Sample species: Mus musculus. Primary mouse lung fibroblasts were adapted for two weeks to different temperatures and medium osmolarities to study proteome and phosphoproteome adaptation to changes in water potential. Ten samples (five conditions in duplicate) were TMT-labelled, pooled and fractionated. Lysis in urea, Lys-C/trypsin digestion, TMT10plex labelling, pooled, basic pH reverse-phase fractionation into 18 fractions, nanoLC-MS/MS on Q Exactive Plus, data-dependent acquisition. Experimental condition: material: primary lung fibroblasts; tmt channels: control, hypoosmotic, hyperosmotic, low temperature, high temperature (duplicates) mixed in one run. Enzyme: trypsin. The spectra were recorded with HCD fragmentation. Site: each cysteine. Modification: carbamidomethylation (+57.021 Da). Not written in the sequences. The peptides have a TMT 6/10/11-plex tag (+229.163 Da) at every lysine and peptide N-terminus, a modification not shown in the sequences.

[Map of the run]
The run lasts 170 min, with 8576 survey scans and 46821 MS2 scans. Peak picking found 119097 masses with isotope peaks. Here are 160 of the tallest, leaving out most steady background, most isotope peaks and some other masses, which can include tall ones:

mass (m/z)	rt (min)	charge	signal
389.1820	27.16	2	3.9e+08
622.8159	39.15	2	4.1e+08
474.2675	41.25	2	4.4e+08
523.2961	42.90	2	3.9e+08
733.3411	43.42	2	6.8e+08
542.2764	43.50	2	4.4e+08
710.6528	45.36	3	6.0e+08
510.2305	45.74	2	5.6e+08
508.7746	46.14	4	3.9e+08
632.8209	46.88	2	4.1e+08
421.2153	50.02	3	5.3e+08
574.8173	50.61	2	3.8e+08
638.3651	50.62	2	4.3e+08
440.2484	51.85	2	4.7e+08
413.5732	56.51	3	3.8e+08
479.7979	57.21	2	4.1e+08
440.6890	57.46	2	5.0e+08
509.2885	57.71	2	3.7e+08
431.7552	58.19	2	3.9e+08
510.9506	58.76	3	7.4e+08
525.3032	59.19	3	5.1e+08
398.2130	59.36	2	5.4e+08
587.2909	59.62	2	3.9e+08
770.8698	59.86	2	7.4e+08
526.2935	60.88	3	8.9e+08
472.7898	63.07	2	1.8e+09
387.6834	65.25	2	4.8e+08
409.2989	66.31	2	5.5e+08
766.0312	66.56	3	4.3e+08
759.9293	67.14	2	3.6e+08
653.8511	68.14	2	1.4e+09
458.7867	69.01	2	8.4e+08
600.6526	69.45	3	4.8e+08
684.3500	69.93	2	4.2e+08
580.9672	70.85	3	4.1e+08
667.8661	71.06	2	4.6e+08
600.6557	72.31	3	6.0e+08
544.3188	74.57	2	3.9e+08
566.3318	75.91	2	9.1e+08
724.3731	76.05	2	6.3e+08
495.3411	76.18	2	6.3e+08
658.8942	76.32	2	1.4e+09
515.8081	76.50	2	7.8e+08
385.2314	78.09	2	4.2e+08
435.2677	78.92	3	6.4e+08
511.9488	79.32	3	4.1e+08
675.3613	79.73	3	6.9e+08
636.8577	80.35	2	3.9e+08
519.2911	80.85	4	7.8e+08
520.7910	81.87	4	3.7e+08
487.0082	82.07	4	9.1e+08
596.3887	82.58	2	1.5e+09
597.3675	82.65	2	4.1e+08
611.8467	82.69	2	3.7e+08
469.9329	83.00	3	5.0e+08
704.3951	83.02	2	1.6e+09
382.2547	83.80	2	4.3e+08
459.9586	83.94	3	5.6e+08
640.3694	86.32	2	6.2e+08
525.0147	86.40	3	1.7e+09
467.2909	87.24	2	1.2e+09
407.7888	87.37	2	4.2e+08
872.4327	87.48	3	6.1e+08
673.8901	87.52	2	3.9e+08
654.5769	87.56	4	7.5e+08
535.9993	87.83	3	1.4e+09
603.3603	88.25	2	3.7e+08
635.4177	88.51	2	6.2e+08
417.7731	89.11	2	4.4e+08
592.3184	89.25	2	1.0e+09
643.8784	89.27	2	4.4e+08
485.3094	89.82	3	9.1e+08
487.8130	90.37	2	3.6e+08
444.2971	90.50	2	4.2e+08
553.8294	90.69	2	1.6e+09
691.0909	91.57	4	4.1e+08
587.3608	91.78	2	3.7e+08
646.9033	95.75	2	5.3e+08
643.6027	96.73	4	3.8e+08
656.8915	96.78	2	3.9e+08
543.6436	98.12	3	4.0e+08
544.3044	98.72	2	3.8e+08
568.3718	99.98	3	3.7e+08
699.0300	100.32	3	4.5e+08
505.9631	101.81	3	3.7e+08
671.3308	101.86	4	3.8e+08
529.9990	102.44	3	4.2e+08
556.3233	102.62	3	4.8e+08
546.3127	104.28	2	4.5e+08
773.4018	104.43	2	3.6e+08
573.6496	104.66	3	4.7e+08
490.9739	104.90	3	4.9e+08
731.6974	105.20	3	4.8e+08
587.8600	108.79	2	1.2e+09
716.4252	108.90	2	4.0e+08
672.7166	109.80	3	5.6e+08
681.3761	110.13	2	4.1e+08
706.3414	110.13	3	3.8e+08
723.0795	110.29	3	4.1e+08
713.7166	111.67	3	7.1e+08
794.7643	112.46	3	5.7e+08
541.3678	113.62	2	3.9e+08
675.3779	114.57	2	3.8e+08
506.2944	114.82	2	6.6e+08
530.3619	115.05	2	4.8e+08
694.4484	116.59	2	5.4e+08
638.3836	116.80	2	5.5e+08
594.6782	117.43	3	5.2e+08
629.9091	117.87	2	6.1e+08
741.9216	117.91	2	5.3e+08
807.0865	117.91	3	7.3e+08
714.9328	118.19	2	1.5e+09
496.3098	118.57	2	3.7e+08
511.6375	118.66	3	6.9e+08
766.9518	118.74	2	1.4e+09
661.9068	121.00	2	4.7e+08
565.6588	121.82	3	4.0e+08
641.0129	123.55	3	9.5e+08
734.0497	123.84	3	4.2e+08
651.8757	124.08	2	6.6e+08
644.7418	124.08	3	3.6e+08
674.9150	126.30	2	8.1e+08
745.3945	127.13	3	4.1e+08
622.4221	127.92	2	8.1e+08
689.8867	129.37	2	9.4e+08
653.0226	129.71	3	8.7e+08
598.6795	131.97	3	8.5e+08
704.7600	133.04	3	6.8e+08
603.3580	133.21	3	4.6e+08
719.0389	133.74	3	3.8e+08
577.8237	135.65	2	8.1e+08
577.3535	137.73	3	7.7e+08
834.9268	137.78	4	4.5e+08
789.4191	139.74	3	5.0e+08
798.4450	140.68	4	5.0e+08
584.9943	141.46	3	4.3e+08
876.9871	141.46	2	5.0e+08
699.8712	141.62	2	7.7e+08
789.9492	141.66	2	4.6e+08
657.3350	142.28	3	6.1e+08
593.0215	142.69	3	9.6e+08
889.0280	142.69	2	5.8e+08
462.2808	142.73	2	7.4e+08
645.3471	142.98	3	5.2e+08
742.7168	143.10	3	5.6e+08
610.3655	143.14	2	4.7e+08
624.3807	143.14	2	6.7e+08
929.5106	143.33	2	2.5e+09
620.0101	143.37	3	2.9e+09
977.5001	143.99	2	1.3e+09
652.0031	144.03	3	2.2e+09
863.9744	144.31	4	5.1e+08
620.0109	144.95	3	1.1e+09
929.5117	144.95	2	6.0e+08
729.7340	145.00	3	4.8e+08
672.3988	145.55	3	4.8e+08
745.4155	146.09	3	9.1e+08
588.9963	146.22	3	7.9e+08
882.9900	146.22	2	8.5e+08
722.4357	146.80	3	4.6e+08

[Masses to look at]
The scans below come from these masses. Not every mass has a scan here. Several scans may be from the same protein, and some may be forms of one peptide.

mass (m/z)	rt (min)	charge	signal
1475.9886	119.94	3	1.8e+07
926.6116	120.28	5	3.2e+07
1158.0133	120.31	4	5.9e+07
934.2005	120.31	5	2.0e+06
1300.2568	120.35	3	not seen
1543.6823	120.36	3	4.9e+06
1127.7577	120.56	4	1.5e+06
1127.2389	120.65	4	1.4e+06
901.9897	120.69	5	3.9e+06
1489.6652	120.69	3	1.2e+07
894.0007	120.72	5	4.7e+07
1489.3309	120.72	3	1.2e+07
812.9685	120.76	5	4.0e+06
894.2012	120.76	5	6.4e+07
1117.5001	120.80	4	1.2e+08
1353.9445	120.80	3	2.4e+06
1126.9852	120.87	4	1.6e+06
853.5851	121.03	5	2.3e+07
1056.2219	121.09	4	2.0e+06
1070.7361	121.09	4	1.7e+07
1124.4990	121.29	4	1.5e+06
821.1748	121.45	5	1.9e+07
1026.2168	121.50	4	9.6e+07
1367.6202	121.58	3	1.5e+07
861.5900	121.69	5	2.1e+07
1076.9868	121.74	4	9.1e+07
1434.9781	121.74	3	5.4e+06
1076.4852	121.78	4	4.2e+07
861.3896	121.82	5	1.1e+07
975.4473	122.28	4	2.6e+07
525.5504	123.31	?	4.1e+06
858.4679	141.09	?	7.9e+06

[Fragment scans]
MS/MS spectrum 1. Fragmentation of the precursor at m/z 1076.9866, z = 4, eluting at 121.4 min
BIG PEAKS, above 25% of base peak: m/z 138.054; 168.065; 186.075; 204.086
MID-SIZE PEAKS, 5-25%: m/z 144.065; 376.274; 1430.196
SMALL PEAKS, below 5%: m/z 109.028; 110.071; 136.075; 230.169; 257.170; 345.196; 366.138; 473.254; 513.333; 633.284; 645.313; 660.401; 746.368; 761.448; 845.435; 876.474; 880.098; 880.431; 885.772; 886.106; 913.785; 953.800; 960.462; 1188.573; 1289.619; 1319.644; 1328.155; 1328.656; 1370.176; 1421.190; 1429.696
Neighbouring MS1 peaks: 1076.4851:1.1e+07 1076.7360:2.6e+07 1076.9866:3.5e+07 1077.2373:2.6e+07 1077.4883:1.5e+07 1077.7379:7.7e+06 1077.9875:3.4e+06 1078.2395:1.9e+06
Fragment annotation:
376.274  y1
513.333  y2
257.170  y2^2
660.401  y3
761.448  y4
876.474  y5
345.196  b1
473.254  b2
633.284  b3
746.368  b4
845.435  b5
960.462  b6
1188.573  b8
1289.619  b9
138.054  HexNAc fragment oxonium
144.065  HexNAc fragment oxonium
168.065  HexNAc-2H2O oxonium
186.075  HexNAc-H2O oxonium
204.086  HexNAc oxonium
366.138  HexHexNAc oxonium
885.772  Y0^3
1328.155  Y0^2
1429.696  Y1^2
110.071  imm H
136.075  imm Y
230.169  whole tag
886.106  Y0^3+i
1328.656  Y0^2+i
1430.196  Y1^2+i
Proposed sequence: DQCIVDDITYNVNDTFHK, glycosylated (about 1648 Da of glycan, composition uncertain), taking the precursor as the M+2 isotope peak
Confidence: good
Source protein: Fibronectin (Fn1, P11276)

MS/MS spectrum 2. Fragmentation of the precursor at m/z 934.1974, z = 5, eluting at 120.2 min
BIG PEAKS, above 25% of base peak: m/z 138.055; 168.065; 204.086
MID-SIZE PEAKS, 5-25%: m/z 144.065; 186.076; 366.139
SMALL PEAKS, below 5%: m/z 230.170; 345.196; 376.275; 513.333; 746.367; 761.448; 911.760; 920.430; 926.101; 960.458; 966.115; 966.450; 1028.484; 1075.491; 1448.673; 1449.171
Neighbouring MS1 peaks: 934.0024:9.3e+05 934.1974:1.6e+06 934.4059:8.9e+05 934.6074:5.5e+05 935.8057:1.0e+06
Fragment annotation: -
Proposed sequence: no peptide assigned

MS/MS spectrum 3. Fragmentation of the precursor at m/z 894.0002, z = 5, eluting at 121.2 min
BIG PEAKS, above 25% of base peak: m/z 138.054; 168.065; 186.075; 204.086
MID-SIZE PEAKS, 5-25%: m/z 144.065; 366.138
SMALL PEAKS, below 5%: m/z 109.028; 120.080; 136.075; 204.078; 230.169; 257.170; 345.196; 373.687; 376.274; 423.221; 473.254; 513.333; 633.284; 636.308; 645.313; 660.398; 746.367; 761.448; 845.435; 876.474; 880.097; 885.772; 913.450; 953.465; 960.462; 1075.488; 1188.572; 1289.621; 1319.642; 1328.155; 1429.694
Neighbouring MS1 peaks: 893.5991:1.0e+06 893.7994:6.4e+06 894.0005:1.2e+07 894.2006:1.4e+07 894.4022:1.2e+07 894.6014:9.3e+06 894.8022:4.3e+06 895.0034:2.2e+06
Fragment annotation:
376.274  y1
513.333  y2
257.170  y2^2
660.398  y3
761.448  y4
876.474  y5
345.196  b1
473.254  b2
633.284  b3
746.367  b4
845.435  b5
960.462  b6
1075.488  b7
1188.572  b8
1289.621  b9
138.054  HexNAc fragment oxonium
144.065  HexNAc fragment oxonium
168.065  HexNAc-2H2O oxonium
186.075  HexNAc-H2O oxonium
204.086  HexNAc oxonium
366.138  HexHexNAc oxonium
885.772  Y0^3
953.465  Y1^3
1328.155  Y0^2
1429.694  Y1^2
120.080  imm F
136.075  imm Y
230.169  whole tag
Proposed sequence: DQCIVDDITYNVNDTFHK plus an N-glycan near 1810 Da; its composition is open, taking the precursor as the M+1 isotope peak
Confidence: good
Source protein: Fibronectin (Fn1, P11276)

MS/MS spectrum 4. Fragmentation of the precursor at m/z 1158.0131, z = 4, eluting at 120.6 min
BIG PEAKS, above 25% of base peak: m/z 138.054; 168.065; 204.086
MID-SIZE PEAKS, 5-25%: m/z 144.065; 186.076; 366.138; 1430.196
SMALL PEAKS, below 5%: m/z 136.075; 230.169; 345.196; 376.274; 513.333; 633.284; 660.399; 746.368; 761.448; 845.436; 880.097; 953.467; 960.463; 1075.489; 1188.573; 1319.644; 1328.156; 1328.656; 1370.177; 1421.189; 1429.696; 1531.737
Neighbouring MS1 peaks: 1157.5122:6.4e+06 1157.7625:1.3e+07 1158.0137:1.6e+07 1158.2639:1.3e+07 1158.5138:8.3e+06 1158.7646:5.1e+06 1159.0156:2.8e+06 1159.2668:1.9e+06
Fragment annotation:
376.274  y1
513.333  y2
660.399  y3
761.448  y4
345.196  b1
633.284  b3
746.368  b4
845.436  b5
960.463  b6
1075.489  b7
1188.573  b8
138.054  HexNAc fragment oxonium
144.065  HexNAc fragment oxonium
168.065  HexNAc-2H2O oxonium
186.076  HexNAc-H2O oxonium
204.086  HexNAc oxonium
366.138  HexHexNAc oxonium
953.467  Y1^3
1328.156  Y0^2
1429.696  Y1^2
136.075  imm Y
230.169  whole tag
1328.656  Y0^2+i
1430.196  Y1^2+i
Proposed sequence: DQCIVDDITYNVNDTFHK, glycosylated (about 1972 Da of glycan, composition uncertain), taking the precursor as the M+2 isotope peak
Confidence: good
Source protein: Fibronectin (Fn1, P11276)

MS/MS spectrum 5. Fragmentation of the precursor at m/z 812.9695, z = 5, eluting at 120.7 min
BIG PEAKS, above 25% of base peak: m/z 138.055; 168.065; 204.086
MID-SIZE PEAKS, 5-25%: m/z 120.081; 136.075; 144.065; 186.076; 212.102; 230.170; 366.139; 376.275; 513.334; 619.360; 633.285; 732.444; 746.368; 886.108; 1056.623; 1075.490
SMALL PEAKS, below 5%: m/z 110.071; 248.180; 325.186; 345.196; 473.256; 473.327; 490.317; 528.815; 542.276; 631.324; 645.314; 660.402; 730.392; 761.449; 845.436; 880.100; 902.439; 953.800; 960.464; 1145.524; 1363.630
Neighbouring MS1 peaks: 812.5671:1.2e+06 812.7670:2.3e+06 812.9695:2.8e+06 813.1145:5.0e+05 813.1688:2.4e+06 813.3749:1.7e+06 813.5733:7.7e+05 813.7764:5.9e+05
Fragment annotation: -
Proposed sequence: no reliable match

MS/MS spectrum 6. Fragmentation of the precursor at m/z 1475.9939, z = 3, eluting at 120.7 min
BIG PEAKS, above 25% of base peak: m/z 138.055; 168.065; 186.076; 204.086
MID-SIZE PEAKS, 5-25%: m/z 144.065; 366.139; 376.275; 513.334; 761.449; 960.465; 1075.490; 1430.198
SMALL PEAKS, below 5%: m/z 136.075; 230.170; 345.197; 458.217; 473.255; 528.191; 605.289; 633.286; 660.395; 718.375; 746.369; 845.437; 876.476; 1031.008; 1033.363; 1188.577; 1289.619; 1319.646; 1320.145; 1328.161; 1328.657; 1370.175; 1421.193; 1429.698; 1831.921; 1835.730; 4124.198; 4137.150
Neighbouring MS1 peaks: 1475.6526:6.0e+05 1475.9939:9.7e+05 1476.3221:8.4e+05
Fragment annotation:
376.275  y1
513.334  y2
761.449  y4
876.476  y5
345.197  b1
473.255  b2
633.286  b3
746.369  b4
845.437  b5
960.465  b6
1075.490  b7
1188.577  b8
1289.619  b9
605.289  a3
718.375  a4
138.055  HexNAc fragment oxonium
144.065  HexNAc fragment oxonium
168.065  HexNAc-2H2O oxonium
186.076  HexNAc-H2O oxonium
204.086  HexNAc oxonium
366.139  HexHexNAc oxonium
528.191  Hex2HexNAc oxonium
1328.161  Y0^2
1429.698  Y1^2
136.075  imm Y
230.170  whole tag
1328.657  Y0^2+i
1430.198  Y1^2+i
Proposed sequence: DQCIVDDITYNVNDTFHK with an N-glycan of about 1769 Da, composition not settled, taking the precursor as the M+2 isotope peak
Confidence: good
Source protein: Fibronectin (Fn1, P11276)

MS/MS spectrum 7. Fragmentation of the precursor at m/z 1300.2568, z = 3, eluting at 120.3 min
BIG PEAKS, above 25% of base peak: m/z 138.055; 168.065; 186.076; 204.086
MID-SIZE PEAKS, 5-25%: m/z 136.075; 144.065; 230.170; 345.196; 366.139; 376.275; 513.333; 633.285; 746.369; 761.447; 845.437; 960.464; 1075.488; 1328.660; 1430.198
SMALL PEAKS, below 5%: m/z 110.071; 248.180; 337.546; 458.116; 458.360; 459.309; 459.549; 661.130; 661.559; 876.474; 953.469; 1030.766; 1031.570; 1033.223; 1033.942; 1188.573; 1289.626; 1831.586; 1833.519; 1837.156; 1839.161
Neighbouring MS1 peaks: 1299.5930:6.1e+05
Fragment annotation: -
Proposed sequence: unidentified

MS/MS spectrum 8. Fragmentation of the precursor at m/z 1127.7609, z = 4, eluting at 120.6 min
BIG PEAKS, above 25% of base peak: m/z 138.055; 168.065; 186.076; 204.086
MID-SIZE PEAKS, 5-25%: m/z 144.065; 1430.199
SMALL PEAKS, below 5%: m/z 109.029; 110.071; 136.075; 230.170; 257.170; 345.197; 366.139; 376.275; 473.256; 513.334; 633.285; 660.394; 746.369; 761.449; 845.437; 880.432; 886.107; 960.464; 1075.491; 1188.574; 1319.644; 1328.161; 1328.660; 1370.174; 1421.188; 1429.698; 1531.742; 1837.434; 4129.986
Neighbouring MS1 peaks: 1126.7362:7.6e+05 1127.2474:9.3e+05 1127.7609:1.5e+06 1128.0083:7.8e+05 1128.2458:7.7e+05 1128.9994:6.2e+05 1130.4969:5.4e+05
Fragment annotation:
376.275  y1
513.334  y2
257.170  y2^2
761.449  y4
345.197  b1
473.256  b2
633.285  b3
746.369  b4
845.437  b5
960.464  b6
1075.491  b7
1188.574  b8
138.055  HexNAc fragment oxonium
144.065  HexNAc fragment oxonium
168.065  HexNAc-2H2O oxonium
186.076  HexNAc-H2O oxonium
204.086  HexNAc oxonium
366.139  HexHexNAc oxonium
1328.161  Y0^2
1429.698  Y1^2
110.071  imm H
136.075  imm Y
230.170  whole tag
1328.660  Y0^2+i
1430.199  Y1^2+i
Proposed sequence: DQCIVDDITYNVNDTFHK carrying about 1851 Da of N-glycan of unsettled composition, taking the precursor as the M+2 isotope peak
Confidence: good
Source protein: Fibronectin (Fn1, P11276)

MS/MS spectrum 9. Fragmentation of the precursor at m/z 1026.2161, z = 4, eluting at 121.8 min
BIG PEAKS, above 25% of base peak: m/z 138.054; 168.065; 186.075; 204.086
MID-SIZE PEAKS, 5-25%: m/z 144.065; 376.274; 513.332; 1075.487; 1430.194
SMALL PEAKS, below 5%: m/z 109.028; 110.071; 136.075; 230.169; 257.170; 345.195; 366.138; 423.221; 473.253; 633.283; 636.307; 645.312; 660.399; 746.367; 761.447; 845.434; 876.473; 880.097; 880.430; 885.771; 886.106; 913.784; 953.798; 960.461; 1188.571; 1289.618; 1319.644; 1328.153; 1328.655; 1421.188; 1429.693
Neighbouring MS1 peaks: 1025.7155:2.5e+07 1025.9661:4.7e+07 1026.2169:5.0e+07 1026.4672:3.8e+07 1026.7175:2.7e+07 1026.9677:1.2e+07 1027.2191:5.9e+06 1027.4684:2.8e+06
Fragment annotation:
376.274  y1
513.332  y2
257.170  y2^2
660.399  y3
761.447  y4
876.473  y5
345.195  b1
473.253  b2
633.283  b3
746.367  b4
845.434  b5
960.461  b6
1075.487  b7
1188.571  b8
1289.618  b9
138.054  HexNAc fragment oxonium
144.065  HexNAc fragment oxonium
168.065  HexNAc-2H2O oxonium
186.075  HexNAc-H2O oxonium
204.086  HexNAc oxonium
366.138  HexHexNAc oxonium
885.771  Y0^3
1328.153  Y0^2
1429.693  Y1^2
110.071  imm H
136.075  imm Y
230.169  whole tag
886.106  Y0^3+i
1328.655  Y0^2+i
1430.194  Y1^2+i
Proposed sequence: DQCIVDDITYNVNDTFHK carrying about 1445 Da of N-glycan of unsettled composition, taking the precursor as the M+2 isotope peak
Confidence: good
Source protein: Fibronectin (Fn1, P11276)

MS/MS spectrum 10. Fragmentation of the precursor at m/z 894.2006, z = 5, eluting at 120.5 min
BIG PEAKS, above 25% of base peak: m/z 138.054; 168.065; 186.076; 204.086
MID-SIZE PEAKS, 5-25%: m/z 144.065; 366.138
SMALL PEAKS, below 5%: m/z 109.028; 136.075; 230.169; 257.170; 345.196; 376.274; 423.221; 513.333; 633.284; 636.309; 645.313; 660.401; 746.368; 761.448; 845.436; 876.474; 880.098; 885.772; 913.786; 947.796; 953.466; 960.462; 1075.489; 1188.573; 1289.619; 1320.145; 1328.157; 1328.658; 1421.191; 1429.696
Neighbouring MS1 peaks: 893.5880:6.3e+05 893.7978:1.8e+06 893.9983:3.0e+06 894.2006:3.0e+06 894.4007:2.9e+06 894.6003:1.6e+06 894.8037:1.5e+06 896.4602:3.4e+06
Fragment annotation:
376.274  y1
513.333  y2
257.170  y2^2
660.401  y3
761.448  y4
876.474  y5
345.196  b1
633.284  b3
746.368  b4
845.436  b5
960.462  b6
1075.489  b7
1188.573  b8
1289.619  b9
138.054  HexNAc fragment oxonium
144.065  HexNAc fragment oxonium
168.065  HexNAc-2H2O oxonium
186.076  HexNAc-H2O oxonium
204.086  HexNAc oxonium
366.138  HexHexNAc oxonium
885.772  Y0^3
953.466  Y1^3
1328.157  Y0^2
1429.696  Y1^2
136.075  imm Y
230.169  whole tag
1328.658  Y0^2+i
Proposed sequence: DQCIVDDITYNVNDTFHK carrying about 1810 Da of N-glycan of unsettled composition, taking the precursor as the M+2 isotope peak
Confidence: good
Source protein: Fibronectin (Fn1, P11276)

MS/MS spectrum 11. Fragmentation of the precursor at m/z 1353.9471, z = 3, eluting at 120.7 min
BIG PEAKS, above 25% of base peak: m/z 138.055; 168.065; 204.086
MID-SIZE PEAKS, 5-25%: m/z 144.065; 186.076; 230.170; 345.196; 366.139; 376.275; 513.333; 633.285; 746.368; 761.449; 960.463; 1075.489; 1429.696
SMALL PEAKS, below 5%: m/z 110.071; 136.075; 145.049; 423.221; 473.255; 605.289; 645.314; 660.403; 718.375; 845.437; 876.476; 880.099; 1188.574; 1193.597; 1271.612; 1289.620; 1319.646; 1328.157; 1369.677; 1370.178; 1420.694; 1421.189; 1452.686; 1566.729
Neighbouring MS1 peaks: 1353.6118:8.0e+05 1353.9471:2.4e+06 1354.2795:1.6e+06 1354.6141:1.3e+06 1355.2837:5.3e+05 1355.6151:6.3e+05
Fragment annotation:
376.275  y1
513.333  y2
660.403  y3
761.449  y4
876.476  y5
345.196  b1
473.255  b2
633.285  b3
746.368  b4
845.437  b5
960.463  b6
1075.489  b7
1188.574  b8
1289.620  b9
1452.686  b10
1566.729  b11
1271.612  b9-H2O
605.289  a3
718.375  a4
138.055  HexNAc fragment oxonium
144.065  HexNAc fragment oxonium
168.065  HexNAc-2H2O oxonium
186.076  HexNAc-H2O oxonium
204.086  HexNAc oxonium
366.139  HexHexNAc oxonium
1328.157  Y0^2
1429.696  Y1^2
110.071  imm H
136.075  imm Y
230.170  whole tag
Proposed sequence: DQCIVDDITYNVNDTFHK with an N-glycan of about 1404 Da, composition not settled, taking the precursor as the M+1 isotope peak
Confidence: good
Source protein: Fibronectin (Fn1, P11276)

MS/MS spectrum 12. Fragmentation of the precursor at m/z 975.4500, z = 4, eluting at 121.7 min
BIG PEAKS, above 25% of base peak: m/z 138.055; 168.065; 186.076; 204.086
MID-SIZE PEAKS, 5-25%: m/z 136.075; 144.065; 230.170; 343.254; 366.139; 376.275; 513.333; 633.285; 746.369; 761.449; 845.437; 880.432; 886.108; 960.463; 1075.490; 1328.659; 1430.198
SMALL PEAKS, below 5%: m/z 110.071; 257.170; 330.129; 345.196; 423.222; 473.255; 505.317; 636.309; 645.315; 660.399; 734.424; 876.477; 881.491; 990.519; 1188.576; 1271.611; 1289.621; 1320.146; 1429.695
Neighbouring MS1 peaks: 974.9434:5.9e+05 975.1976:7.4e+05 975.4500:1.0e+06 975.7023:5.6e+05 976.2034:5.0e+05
Fragment annotation: -
Proposed sequence: unidentified

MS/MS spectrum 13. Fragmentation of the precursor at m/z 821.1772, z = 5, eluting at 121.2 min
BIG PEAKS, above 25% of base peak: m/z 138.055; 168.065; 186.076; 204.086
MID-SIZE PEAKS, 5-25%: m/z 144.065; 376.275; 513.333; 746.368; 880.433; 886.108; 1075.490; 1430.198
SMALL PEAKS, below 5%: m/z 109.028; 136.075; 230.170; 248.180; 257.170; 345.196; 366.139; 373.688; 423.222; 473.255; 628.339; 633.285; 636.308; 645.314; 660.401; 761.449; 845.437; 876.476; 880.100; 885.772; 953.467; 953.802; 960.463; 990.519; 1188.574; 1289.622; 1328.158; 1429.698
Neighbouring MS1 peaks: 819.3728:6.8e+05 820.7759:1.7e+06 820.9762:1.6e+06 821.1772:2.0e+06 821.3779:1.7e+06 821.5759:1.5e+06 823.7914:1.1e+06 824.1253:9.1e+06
Fragment annotation:
376.275  y1
513.333  y2
257.170  y2^2
660.401  y3
761.449  y4
876.476  y5
990.519  y6
345.196  b1
473.255  b2
633.285  b3
746.368  b4
845.437  b5
960.463  b6
1075.490  b7
1188.574  b8
1289.622  b9
138.055  HexNAc fragment oxonium
144.065  HexNAc fragment oxonium
168.065  HexNAc-2H2O oxonium
186.076  HexNAc-H2O oxonium
204.086  HexNAc oxonium
366.139  HexHexNAc oxonium
885.772  Y0^3
953.467  Y1^3
1328.158  Y0^2
1429.698  Y1^2
136.075  imm Y
230.170  whole tag
886.108  Y0^3+i
953.802  Y1^3+i
1430.198  Y1^2+i
Proposed sequence: DQCIVDDITYNVNDTFHK, glycosylated (about 1445 Da of glycan, composition uncertain), taking the precursor as the M+2 isotope peak
Confidence: good
Source protein: Fibronectin (Fn1, P11276)

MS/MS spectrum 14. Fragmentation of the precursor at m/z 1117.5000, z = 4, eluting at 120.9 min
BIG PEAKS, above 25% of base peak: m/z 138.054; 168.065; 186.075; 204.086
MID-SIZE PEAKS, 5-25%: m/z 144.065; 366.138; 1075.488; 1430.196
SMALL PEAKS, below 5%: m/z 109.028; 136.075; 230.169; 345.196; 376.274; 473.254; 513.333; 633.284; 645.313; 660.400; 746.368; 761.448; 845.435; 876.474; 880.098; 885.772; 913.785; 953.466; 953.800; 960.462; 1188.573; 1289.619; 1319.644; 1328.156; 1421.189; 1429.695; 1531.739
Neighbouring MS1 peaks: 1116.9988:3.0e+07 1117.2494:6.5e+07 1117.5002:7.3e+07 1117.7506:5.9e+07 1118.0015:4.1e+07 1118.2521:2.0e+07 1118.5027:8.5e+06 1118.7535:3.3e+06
Fragment annotation:
376.274  y1
513.333  y2
660.400  y3
761.448  y4
876.474  y5
345.196  b1
473.254  b2
633.284  b3
746.368  b4
845.435  b5
960.462  b6
1075.488  b7
1188.573  b8
1289.619  b9
138.054  HexNAc fragment oxonium
144.065  HexNAc fragment oxonium
168.065  HexNAc-2H2O oxonium
186.075  HexNAc-H2O oxonium
204.086  HexNAc oxonium
366.138  HexHexNAc oxonium
885.772  Y0^3
953.466  Y1^3
1328.156  Y0^2
1429.695  Y1^2
136.075  imm Y
230.169  whole tag
953.800  Y1^3+i
1430.196  Y1^2+i
Proposed sequence: DQCIVDDITYNVNDTFHK with an N-glycan of about 1810 Da, composition not settled, taking the precursor as the M+2 isotope peak
Confidence: good
Source protein: Fibronectin (Fn1, P11276)

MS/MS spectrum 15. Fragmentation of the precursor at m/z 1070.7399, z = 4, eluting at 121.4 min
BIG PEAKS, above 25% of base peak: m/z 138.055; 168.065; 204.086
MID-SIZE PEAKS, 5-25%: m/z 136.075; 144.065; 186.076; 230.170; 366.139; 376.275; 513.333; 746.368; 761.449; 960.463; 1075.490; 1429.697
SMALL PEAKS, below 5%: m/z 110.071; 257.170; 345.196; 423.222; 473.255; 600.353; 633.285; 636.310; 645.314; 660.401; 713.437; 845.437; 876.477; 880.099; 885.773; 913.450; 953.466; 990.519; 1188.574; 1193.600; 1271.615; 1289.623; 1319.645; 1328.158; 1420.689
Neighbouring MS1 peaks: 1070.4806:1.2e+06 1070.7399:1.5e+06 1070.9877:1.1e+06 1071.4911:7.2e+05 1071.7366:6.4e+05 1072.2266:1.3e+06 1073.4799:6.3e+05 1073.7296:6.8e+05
Fragment annotation:
376.275  y1
513.333  y2
257.170  y2^2
660.401  y3
761.449  y4
876.477  y5
990.519  y6
345.196  b1
473.255  b2
633.285  b3
746.368  b4
845.437  b5
960.463  b6
1075.490  b7
1188.574  b8
1289.623  b9
1271.615  b9-H2O
138.055  HexNAc fragment oxonium
144.065  HexNAc fragment oxonium
168.065  HexNAc-2H2O oxonium
186.076  HexNAc-H2O oxonium
204.086  HexNAc oxonium
366.139  HexHexNAc oxonium
885.773  Y0^3
953.466  Y1^3
1328.158  Y0^2
1429.697  Y1^2
110.071  imm H
136.075  imm Y
230.170  whole tag
Proposed sequence: DQCIVDDITYNVNDTFHK with an N-glycan of about 1623 Da, composition not settled, taking the precursor as the M+2 isotope peak
Confidence: good
Source protein: Fibronectin (Fn1, P11276)

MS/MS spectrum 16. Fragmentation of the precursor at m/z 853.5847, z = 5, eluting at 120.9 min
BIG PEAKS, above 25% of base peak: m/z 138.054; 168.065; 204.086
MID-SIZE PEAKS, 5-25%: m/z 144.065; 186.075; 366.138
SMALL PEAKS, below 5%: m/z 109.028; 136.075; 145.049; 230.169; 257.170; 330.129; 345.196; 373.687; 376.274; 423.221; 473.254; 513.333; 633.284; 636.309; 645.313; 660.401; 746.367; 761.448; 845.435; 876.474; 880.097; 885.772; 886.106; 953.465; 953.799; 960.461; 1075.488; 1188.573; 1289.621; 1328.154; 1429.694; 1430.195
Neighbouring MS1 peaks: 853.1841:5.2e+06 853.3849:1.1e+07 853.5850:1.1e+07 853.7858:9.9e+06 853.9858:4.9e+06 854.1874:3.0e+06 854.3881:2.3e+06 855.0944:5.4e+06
Fragment annotation:
376.274  y1
513.333  y2
257.170  y2^2
660.401  y3
761.448  y4
876.474  y5
345.196  b1
473.254  b2
633.284  b3
746.367  b4
845.435  b5
960.461  b6
1075.488  b7
1188.573  b8
1289.621  b9
138.054  HexNAc fragment oxonium
144.065  HexNAc fragment oxonium
168.065  HexNAc-2H2O oxonium
186.075  HexNAc-H2O oxonium
204.086  HexNAc oxonium
366.138  HexHexNAc oxonium
885.772  Y0^3
953.465  Y1^3
1328.154  Y0^2
1429.694  Y1^2
330.129  internal VDD
136.075  imm Y
230.169  whole tag
886.106  Y0^3+i
953.799  Y1^3+i
1430.195  Y1^2+i
Proposed sequence: DQCIVDDITYNVNDTFHK plus an N-glycan near 1607 Da; its composition is open, taking the precursor as the M+2 isotope peak
Confidence: good
Source protein: Fibronectin (Fn1, P11276)

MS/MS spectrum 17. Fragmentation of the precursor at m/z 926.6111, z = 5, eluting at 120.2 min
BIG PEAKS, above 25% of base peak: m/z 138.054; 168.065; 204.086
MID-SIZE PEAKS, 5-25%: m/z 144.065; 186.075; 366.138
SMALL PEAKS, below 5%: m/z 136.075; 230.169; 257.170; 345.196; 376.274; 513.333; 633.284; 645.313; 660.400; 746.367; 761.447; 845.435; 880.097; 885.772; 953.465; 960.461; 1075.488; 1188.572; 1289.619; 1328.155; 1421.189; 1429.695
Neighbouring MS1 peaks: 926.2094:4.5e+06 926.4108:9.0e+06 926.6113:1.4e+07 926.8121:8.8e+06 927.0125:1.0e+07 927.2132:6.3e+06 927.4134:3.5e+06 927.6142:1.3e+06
Fragment annotation:
376.274  y1
513.333  y2
257.170  y2^2
660.400  y3
761.447  y4
345.196  b1
633.284  b3
746.367  b4
845.435  b5
960.461  b6
1075.488  b7
1188.572  b8
1289.619  b9
138.054  HexNAc fragment oxonium
144.065  HexNAc fragment oxonium
168.065  HexNAc-2H2O oxonium
186.075  HexNAc-H2O oxonium
204.086  HexNAc oxonium
366.138  HexHexNAc oxonium
885.772  Y0^3
953.465  Y1^3
1328.155  Y0^2
1429.695  Y1^2
136.075  imm Y
230.169  whole tag
Proposed sequence: DQCIVDDITYNVNDTFHK, glycosylated (about 1972 Da of glycan, composition uncertain), taking the precursor as the M+2 isotope peak
Confidence: good
Source protein: Fibronectin (Fn1, P11276)

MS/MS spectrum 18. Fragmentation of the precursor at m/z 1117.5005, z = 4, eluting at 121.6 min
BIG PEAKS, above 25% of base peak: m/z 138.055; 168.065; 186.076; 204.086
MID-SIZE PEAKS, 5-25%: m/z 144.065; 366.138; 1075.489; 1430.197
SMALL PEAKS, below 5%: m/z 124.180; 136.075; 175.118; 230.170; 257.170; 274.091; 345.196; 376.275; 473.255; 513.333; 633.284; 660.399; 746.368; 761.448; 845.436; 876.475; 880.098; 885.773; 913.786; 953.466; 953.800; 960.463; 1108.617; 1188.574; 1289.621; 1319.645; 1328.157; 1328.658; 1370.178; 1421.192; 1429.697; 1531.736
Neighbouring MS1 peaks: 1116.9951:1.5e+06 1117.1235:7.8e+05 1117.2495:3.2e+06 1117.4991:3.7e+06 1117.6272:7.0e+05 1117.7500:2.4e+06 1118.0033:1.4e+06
Fragment annotation:
376.275  y1
513.333  y2
257.170  y2^2
660.399  y3
761.448  y4
876.475  y5
345.196  b1
473.255  b2
633.284  b3
746.368  b4
845.436  b5
960.463  b6
1075.489  b7
1188.574  b8
1289.621  b9
138.055  HexNAc fragment oxonium
144.065  HexNAc fragment oxonium
168.065  HexNAc-2H2O oxonium
186.076  HexNAc-H2O oxonium
204.086  HexNAc oxonium
366.138  HexHexNAc oxonium
885.773  Y0^3
953.466  Y1^3
1328.157  Y0^2
1429.697  Y1^2
136.075  imm Y
230.170  whole tag
953.800  Y1^3+i
1328.658  Y0^2+i
1430.197  Y1^2+i
Proposed sequence: DQCIVDDITYNVNDTFHK, glycosylated (about 1810 Da of glycan, composition uncertain), taking the precursor as the M+2 isotope peak
Confidence: good
Source protein: Fibronectin (Fn1, P11276)

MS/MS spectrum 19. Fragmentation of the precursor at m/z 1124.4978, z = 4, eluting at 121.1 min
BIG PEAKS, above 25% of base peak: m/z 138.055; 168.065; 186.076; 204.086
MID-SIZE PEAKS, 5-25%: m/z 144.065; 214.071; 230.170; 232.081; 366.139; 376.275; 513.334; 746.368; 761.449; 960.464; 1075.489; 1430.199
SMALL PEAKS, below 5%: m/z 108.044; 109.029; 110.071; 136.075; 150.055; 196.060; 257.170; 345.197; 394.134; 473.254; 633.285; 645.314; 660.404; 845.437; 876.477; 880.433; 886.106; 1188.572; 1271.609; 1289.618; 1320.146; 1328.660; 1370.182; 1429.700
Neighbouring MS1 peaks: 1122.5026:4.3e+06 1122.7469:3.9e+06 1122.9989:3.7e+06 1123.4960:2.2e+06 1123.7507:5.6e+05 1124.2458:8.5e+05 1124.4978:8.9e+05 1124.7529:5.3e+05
Fragment annotation: -
Proposed sequence: unknown

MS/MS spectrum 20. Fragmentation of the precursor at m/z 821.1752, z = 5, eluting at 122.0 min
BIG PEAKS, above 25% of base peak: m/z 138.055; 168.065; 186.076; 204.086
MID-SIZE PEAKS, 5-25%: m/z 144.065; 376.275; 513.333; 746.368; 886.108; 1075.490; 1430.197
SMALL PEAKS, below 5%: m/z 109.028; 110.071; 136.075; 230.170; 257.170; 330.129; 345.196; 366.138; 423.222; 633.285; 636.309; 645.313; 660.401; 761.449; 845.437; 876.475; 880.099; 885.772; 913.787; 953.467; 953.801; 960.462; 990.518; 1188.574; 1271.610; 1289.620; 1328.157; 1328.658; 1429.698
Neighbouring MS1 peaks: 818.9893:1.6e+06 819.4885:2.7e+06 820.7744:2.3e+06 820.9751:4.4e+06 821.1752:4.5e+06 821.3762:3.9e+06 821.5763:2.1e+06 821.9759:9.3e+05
Fragment annotation:
376.275  y1
513.333  y2
257.170  y2^2
660.401  y3
761.449  y4
876.475  y5
990.518  y6
345.196  b1
633.285  b3
746.368  b4
845.437  b5
960.462  b6
1075.490  b7
1188.574  b8
1289.620  b9
1271.610  b9-H2O
138.055  HexNAc fragment oxonium
144.065  HexNAc fragment oxonium
168.065  HexNAc-2H2O oxonium
186.076  HexNAc-H2O oxonium
204.086  HexNAc oxonium
366.138  HexHexNAc oxonium
885.772  Y0^3
953.467  Y1^3
1328.157  Y0^2
1429.698  Y1^2
330.129  internal VDD
110.071  imm H
136.075  imm Y
230.170  whole tag
886.108  Y0^3+i
953.801  Y1^3+i
1328.658  Y0^2+i
1430.197  Y1^2+i
Proposed sequence: DQCIVDDITYNVNDTFHK with an N-glycan of about 1445 Da, composition not settled, taking the precursor as the M+2 isotope peak
Confidence: good
Source protein: Fibronectin (Fn1, P11276)

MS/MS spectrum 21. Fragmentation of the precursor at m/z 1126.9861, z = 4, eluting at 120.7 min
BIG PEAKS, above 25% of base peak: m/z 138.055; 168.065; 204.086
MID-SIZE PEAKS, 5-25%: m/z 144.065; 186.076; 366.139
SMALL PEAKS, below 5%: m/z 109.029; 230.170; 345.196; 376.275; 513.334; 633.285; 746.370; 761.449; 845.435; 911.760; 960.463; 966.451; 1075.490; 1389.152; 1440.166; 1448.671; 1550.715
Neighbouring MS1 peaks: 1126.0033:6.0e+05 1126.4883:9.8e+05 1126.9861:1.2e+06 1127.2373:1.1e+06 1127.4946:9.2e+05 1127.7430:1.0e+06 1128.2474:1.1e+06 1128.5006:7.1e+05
Fragment annotation: -
Proposed sequence: no peptide assigned

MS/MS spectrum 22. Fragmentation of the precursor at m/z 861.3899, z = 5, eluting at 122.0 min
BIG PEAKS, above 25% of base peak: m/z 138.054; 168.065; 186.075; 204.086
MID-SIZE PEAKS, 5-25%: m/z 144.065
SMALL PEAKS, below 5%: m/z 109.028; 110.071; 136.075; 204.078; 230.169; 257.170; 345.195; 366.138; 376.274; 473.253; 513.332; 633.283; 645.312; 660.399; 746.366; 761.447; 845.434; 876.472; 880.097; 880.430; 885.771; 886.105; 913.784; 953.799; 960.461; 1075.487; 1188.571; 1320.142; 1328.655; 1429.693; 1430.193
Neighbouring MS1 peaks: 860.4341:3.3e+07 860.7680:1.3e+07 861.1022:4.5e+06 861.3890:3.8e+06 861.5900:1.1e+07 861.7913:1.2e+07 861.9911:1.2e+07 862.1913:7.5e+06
Fragment annotation:
376.274  y1
513.332  y2
257.170  y2^2
660.399  y3
761.447  y4
876.472  y5
345.195  b1
473.253  b2
633.283  b3
746.366  b4
845.434  b5
960.461  b6
1075.487  b7
1188.571  b8
138.054  HexNAc fragment oxonium
144.065  HexNAc fragment oxonium
168.065  HexNAc-2H2O oxonium
186.075  HexNAc-H2O oxonium
204.086  HexNAc oxonium
366.138  HexHexNAc oxonium
885.771  Y0^3
1429.693  Y1^2
110.071  imm H
136.075  imm Y
230.169  whole tag
886.105  Y0^3+i
1430.193  Y1^2+i
Proposed sequence: DQCIVDDITYNVNDTFHK carrying about 1648 Da of N-glycan of unsettled composition
Confidence: good
Source protein: Fibronectin (Fn1, P11276)

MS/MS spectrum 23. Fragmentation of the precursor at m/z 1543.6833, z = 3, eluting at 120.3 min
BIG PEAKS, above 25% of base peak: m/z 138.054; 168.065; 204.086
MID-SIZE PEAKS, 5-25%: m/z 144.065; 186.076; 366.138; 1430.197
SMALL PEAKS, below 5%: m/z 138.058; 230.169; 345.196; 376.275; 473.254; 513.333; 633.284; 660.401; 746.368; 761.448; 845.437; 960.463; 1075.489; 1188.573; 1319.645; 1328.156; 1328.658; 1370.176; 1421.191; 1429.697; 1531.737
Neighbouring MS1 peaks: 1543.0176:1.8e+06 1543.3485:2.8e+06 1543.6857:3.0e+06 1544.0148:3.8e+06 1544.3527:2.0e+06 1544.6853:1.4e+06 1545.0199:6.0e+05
Fragment annotation:
376.275  y1
513.333  y2
660.401  y3
761.448  y4
345.196  b1
473.254  b2
633.284  b3
746.368  b4
845.437  b5
960.463  b6
1075.489  b7
1188.573  b8
138.054  HexNAc fragment oxonium
144.065  HexNAc fragment oxonium
168.065  HexNAc-2H2O oxonium
186.076  HexNAc-H2O oxonium
204.086  HexNAc oxonium
366.138  HexHexNAc oxonium
1328.156  Y0^2
1429.697  Y1^2
230.169  whole tag
1328.658  Y0^2+i
1430.197  Y1^2+i
Proposed sequence: DQCIVDDITYNVNDTFHK plus an N-glycan near 1972 Da; its composition is open, taking the precursor as the M+2 isotope peak
Confidence: good
Source protein: Fibronectin (Fn1, P11276)

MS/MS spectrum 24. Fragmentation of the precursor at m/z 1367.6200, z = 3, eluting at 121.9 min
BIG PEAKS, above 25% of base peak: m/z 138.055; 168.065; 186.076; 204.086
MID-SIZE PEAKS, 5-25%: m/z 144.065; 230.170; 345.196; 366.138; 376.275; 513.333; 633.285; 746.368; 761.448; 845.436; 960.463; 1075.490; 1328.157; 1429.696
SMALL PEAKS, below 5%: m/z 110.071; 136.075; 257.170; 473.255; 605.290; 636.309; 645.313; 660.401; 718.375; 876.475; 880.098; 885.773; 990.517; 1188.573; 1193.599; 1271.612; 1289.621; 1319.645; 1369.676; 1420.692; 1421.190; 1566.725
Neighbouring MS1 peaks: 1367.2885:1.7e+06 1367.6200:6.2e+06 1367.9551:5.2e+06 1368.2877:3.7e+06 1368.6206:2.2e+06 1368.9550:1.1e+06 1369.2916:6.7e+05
Fragment annotation:
376.275  y1
513.333  y2
257.170  y2^2
660.401  y3
761.448  y4
876.475  y5
990.517  y6
345.196  b1
473.255  b2
633.285  b3
746.368  b4
845.436  b5
960.463  b6
1075.490  b7
1188.573  b8
1289.621  b9
1566.725  b11
1271.612  b9-H2O
605.290  a3
718.375  a4
138.055  HexNAc fragment oxonium
144.065  HexNAc fragment oxonium
168.065  HexNAc-2H2O oxonium
186.076  HexNAc-H2O oxonium
204.086  HexNAc oxonium
366.138  HexHexNAc oxonium
885.773  Y0^3
1328.157  Y0^2
1429.696  Y1^2
110.071  imm H
136.075  imm Y
230.170  whole tag
Proposed sequence: DQCIVDDITYNVNDTFHK, glycosylated (about 1445 Da of glycan, composition uncertain), taking the precursor as the M+1 isotope peak
Confidence: good
Source protein: Fibronectin (Fn1, P11276)

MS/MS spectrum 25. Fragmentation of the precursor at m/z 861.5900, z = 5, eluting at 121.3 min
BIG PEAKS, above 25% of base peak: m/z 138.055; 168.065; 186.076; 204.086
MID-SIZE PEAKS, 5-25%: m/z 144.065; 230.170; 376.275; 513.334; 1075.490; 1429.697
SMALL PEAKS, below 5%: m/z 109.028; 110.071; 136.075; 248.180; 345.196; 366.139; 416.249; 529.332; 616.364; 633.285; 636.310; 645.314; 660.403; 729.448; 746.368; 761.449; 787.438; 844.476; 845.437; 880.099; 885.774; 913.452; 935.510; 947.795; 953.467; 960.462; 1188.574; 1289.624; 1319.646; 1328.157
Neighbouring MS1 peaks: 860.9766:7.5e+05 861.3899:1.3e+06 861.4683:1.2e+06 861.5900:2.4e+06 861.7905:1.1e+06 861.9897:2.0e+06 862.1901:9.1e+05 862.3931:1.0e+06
Fragment annotation:
376.275  y1
513.334  y2
660.403  y3
761.449  y4
345.196  b1
633.285  b3
746.368  b4
845.437  b5
960.462  b6
1075.490  b7
1188.574  b8
1289.624  b9
138.055  HexNAc fragment oxonium
144.065  HexNAc fragment oxonium
168.065  HexNAc-2H2O oxonium
186.076  HexNAc-H2O oxonium
204.086  HexNAc oxonium
366.139  HexHexNAc oxonium
885.774  Y0^3
953.467  Y1^3
1328.157  Y0^2
1429.697  Y1^2
110.071  imm H
136.075  imm Y
230.170  whole tag
Proposed sequence: DQCIVDDITYNVNDTFHK plus an N-glycan near 1648 Da; its composition is open, taking the precursor as the M+1 isotope peak
Confidence: good
Source protein: Fibronectin (Fn1, P11276)

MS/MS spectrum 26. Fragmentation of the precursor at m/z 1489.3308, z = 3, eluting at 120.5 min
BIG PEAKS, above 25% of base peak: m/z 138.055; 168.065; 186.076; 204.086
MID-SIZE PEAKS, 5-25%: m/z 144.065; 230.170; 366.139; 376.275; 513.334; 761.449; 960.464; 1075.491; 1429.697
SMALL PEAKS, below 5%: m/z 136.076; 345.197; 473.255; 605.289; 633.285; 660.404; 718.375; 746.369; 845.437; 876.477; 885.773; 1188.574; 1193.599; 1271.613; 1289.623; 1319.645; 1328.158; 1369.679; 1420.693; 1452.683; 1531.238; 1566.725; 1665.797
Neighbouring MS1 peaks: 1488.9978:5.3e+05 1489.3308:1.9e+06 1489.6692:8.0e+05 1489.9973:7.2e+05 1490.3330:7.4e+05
Fragment annotation:
376.275  y1
513.334  y2
660.404  y3
761.449  y4
876.477  y5
345.197  b1
473.255  b2
633.285  b3
746.369  b4
845.437  b5
960.464  b6
1075.491  b7
1188.574  b8
1289.623  b9
1452.683  b10
1566.725  b11
1665.797  b12
1271.613  b9-H2O
605.289  a3
718.375  a4
138.055  HexNAc fragment oxonium
144.065  HexNAc fragment oxonium
168.065  HexNAc-2H2O oxonium
186.076  HexNAc-H2O oxonium
204.086  HexNAc oxonium
366.139  HexHexNAc oxonium
885.773  Y0^3
1328.158  Y0^2
1429.697  Y1^2
1531.238  Y2^2
136.076  imm Y
230.170  whole tag
Proposed sequence: DQCIVDDITYNVNDTFHK with an N-glycan of about 1810 Da, composition not settled, taking the precursor as the M+1 isotope peak
Confidence: good
Source protein: Fibronectin (Fn1, P11276)

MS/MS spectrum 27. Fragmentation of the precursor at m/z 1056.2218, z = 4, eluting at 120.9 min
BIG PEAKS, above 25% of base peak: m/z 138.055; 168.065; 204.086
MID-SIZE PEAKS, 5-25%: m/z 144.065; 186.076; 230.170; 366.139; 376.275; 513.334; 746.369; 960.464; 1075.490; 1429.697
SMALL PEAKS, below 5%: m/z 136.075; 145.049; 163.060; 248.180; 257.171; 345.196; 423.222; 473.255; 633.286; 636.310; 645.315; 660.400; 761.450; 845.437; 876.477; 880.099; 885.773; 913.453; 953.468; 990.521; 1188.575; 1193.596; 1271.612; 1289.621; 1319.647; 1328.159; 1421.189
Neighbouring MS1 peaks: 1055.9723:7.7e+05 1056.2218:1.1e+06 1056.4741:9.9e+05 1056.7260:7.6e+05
Fragment annotation:
376.275  y1
513.334  y2
257.171  y2^2
660.400  y3
761.450  y4
876.477  y5
990.521  y6
345.196  b1
473.255  b2
633.286  b3
746.369  b4
845.437  b5
960.464  b6
1075.490  b7
1188.575  b8
1289.621  b9
1271.612  b9-H2O
138.055  HexNAc fragment oxonium
144.065  HexNAc fragment oxonium
168.065  HexNAc-2H2O oxonium
186.076  HexNAc-H2O oxonium
204.086  HexNAc oxonium
366.139  HexHexNAc oxonium
885.773  Y0^3
953.468  Y1^3
1328.159  Y0^2
1429.697  Y1^2
136.075  imm Y
230.170  whole tag
Proposed sequence: DQCIVDDITYNVNDTFHK, glycosylated (about 1566 Da of glycan, composition uncertain), taking the precursor as the M+1 isotope peak
Confidence: good
Source protein: Fibronectin (Fn1, P11276)

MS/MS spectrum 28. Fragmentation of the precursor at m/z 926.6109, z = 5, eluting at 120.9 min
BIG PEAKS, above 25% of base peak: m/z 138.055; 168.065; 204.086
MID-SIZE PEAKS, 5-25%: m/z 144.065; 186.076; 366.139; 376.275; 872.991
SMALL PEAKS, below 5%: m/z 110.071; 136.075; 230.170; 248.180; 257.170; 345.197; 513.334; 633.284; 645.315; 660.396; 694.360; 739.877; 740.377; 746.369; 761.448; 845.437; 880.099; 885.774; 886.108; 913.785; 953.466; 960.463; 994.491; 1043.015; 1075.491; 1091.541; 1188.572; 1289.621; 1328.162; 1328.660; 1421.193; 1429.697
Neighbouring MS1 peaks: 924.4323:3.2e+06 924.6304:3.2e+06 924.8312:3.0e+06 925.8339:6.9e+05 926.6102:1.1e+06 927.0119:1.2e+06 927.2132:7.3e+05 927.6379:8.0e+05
Fragment annotation:
376.275  y1
513.334  y2
257.170  y2^2
660.396  y3
761.448  y4
345.197  b1
633.284  b3
746.369  b4
845.437  b5
960.463  b6
1075.491  b7
1188.572  b8
1289.621  b9
138.055  HexNAc fragment oxonium
144.065  HexNAc fragment oxonium
168.065  HexNAc-2H2O oxonium
186.076  HexNAc-H2O oxonium
204.086  HexNAc oxonium
366.139  HexHexNAc oxonium
885.774  Y0^3
953.466  Y1^3
1328.162  Y0^2
1429.697  Y1^2
110.071  imm H
136.075  imm Y
230.170  whole tag
886.108  Y0^3+i
1328.660  Y0^2+i
Proposed sequence: DQCIVDDITYNVNDTFHK plus an N-glycan near 1972 Da; its composition is open, taking the precursor as the M+2 isotope peak
Confidence: good
Source protein: Fibronectin (Fn1, P11276)

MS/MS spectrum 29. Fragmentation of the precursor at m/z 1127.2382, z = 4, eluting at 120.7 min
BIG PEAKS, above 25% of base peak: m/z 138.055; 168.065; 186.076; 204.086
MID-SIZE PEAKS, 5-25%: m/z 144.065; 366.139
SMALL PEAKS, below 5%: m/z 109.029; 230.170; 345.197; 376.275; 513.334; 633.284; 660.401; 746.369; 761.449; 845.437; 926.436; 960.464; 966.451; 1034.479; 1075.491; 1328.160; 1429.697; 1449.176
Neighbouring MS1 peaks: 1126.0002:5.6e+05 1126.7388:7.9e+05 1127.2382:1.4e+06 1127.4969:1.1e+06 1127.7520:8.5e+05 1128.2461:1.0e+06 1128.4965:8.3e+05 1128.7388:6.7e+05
Fragment annotation:
376.275  y1
513.334  y2
660.401  y3
761.449  y4
345.197  b1
633.284  b3
746.369  b4
845.437  b5
960.464  b6
1075.491  b7
138.055  HexNAc fragment oxonium
144.065  HexNAc fragment oxonium
168.065  HexNAc-2H2O oxonium
186.076  HexNAc-H2O oxonium
204.086  HexNAc oxonium
366.139  HexHexNAc oxonium
1328.160  Y0^2
1429.697  Y1^2
230.170  whole tag
Proposed sequence: DQCIVDDITYNVNDTFHK plus an N-glycan near 1849 Da; its composition is open, taking the precursor as the M+2 isotope peak
Confidence: good
Source protein: Fibronectin (Fn1, P11276)

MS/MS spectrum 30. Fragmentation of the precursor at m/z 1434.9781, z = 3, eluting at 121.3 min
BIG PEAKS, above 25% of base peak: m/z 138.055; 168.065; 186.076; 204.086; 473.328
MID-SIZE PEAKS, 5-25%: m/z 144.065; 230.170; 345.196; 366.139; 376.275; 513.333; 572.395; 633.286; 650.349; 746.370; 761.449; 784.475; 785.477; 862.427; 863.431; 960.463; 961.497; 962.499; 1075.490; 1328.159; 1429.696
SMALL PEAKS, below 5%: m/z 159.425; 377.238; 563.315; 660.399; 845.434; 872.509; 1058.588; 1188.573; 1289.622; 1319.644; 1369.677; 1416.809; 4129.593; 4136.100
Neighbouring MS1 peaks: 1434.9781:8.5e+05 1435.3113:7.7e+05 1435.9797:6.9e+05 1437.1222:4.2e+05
Fragment annotation:
376.275  y1
513.333  y2
660.399  y3
761.449  y4
345.196  b1
633.286  b3
746.370  b4
845.434  b5
960.463  b6
1075.490  b7
1188.573  b8
1289.622  b9
138.055  HexNAc fragment oxonium
144.065  HexNAc fragment oxonium
168.065  HexNAc-2H2O oxonium
186.076  HexNAc-H2O oxonium
204.086  HexNAc oxonium
366.139  HexHexNAc oxonium
1328.159  Y0^2
1429.696  Y1^2
230.170  whole tag
Proposed sequence: DQCIVDDITYNVNDTFHK, glycosylated (about 1648 Da of glycan, composition uncertain)
Confidence: good
Source protein: Fibronectin (Fn1, P11276)

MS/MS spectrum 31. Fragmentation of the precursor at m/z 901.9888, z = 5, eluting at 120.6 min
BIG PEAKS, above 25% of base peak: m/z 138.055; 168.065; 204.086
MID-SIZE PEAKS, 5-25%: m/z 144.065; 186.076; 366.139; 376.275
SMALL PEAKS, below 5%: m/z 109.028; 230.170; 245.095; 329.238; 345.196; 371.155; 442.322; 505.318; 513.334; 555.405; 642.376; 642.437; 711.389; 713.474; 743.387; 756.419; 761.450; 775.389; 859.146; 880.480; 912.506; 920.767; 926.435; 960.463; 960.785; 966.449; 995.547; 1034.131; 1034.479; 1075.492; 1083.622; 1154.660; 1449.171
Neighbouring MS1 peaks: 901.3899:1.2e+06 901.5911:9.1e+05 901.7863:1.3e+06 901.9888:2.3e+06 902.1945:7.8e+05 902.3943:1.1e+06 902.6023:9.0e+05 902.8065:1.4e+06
Fragment annotation: -
Proposed sequence: unidentified

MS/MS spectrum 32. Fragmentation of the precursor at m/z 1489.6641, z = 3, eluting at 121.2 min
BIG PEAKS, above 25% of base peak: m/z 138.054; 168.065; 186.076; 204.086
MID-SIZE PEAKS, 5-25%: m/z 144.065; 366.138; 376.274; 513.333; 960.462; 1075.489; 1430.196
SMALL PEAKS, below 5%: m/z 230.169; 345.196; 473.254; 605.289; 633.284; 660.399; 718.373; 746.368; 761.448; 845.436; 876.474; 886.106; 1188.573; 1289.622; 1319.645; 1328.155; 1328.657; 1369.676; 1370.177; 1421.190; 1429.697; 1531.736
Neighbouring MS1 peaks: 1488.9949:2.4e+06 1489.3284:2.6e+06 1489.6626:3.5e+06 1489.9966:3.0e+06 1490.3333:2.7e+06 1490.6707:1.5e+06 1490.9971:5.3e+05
Fragment annotation:
376.274  y1
513.333  y2
660.399  y3
761.448  y4
876.474  y5
345.196  b1
473.254  b2
633.284  b3
746.368  b4
845.436  b5
960.462  b6
1075.489  b7
1188.573  b8
1289.622  b9
605.289  a3
718.373  a4
138.054  HexNAc fragment oxonium
144.065  HexNAc fragment oxonium
168.065  HexNAc-2H2O oxonium
186.076  HexNAc-H2O oxonium
204.086  HexNAc oxonium
366.138  HexHexNAc oxonium
1328.155  Y0^2
1429.697  Y1^2
230.169  whole tag
1328.657  Y0^2+i
1430.196  Y1^2+i
Proposed sequence: DQCIVDDITYNVNDTFHK plus an N-glycan near 1810 Da; its composition is open, taking the precursor as the M+2 isotope peak
Confidence: good
Source protein: Fibronectin (Fn1, P11276)

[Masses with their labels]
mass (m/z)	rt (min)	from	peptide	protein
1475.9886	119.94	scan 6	DQCIVDDITYNVNDTFHK, glycosylated (about 1769 Da of glycan, composition uncertain), taking the precursor as the M+2 isotope peak	Fn1
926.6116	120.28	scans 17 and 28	DQCIVDDITYNVNDTFHK plus an N-glycan near 1972 Da; its composition is open, taking the precursor as the M+2 isotope peak	Fn1
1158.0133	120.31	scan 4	DQCIVDDITYNVNDTFHK, glycosylated (about 1972 Da of glycan, composition uncertain), taking the precursor as the M+2 isotope peak	Fn1
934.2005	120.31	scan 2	unknown	-
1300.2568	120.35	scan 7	unknown	-
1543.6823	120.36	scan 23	DQCIVDDITYNVNDTFHK with an N-glycan of about 1972 Da, composition not settled, taking the precursor as the M+2 isotope peak	Fn1
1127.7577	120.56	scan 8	DQCIVDDITYNVNDTFHK, glycosylated (about 1851 Da of glycan, composition uncertain), taking the precursor as the M+2 isotope peak	Fn1
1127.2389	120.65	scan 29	DQCIVDDITYNVNDTFHK with an N-glycan of about 1849 Da, composition not settled, taking the precursor as the M+2 isotope peak	Fn1
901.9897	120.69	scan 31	unknown	-
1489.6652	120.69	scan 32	DQCIVDDITYNVNDTFHK plus an N-glycan near 1810 Da; its composition is open, taking the precursor as the M+2 isotope peak	Fn1
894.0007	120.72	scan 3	DQCIVDDITYNVNDTFHK, glycosylated (about 1810 Da of glycan, composition uncertain), taking the precursor as the M+1 isotope peak	Fn1
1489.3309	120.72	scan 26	DQCIVDDITYNVNDTFHK, glycosylated (about 1810 Da of glycan, composition uncertain), taking the precursor as the M+1 isotope peak	Fn1
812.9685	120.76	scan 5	unknown	-
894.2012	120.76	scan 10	DQCIVDDITYNVNDTFHK with an N-glycan of about 1810 Da, composition not settled, taking the precursor as the M+2 isotope peak	Fn1
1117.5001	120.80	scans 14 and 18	DQCIVDDITYNVNDTFHK plus an N-glycan near 1810 Da; its composition is open, taking the precursor as the M+2 isotope peak	Fn1
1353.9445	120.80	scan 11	DQCIVDDITYNVNDTFHK carrying about 1404 Da of N-glycan of unsettled composition, taking the precursor as the M+1 isotope peak	Fn1
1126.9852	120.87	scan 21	unknown	-
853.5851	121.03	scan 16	DQCIVDDITYNVNDTFHK with an N-glycan of about 1607 Da, composition not settled, taking the precursor as the M+2 isotope peak	Fn1
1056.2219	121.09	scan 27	DQCIVDDITYNVNDTFHK plus an N-glycan near 1566 Da; its composition is open, taking the precursor as the M+1 isotope peak	Fn1
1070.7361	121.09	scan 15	DQCIVDDITYNVNDTFHK plus an N-glycan near 1623 Da; its composition is open, taking the precursor as the M+2 isotope peak	Fn1
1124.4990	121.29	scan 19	unknown	-
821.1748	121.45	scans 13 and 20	DQCIVDDITYNVNDTFHK with an N-glycan of about 1445 Da, composition not settled, taking the precursor as the M+2 isotope peak	Fn1
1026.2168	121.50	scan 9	DQCIVDDITYNVNDTFHK plus an N-glycan near 1445 Da; its composition is open, taking the precursor as the M+2 isotope peak	Fn1
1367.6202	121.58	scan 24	DQCIVDDITYNVNDTFHK carrying about 1445 Da of N-glycan of unsettled composition, taking the precursor as the M+1 isotope peak	Fn1
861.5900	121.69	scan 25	DQCIVDDITYNVNDTFHK plus an N-glycan near 1648 Da; its composition is open, taking the precursor as the M+1 isotope peak	Fn1
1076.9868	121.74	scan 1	DQCIVDDITYNVNDTFHK carrying about 1648 Da of N-glycan of unsettled composition, taking the precursor as the M+2 isotope peak	Fn1
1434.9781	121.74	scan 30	DQCIVDDITYNVNDTFHK plus an N-glycan near 1648 Da; its composition is open	Fn1
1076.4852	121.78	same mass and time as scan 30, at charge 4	DQCIVDDITYNVNDTFHK carrying about 1648 Da of N-glycan of unsettled composition	Fn1
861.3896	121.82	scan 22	DQCIVDDITYNVNDTFHK carrying about 1648 Da of N-glycan of unsettled composition	Fn1
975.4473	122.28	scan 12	unknown	-
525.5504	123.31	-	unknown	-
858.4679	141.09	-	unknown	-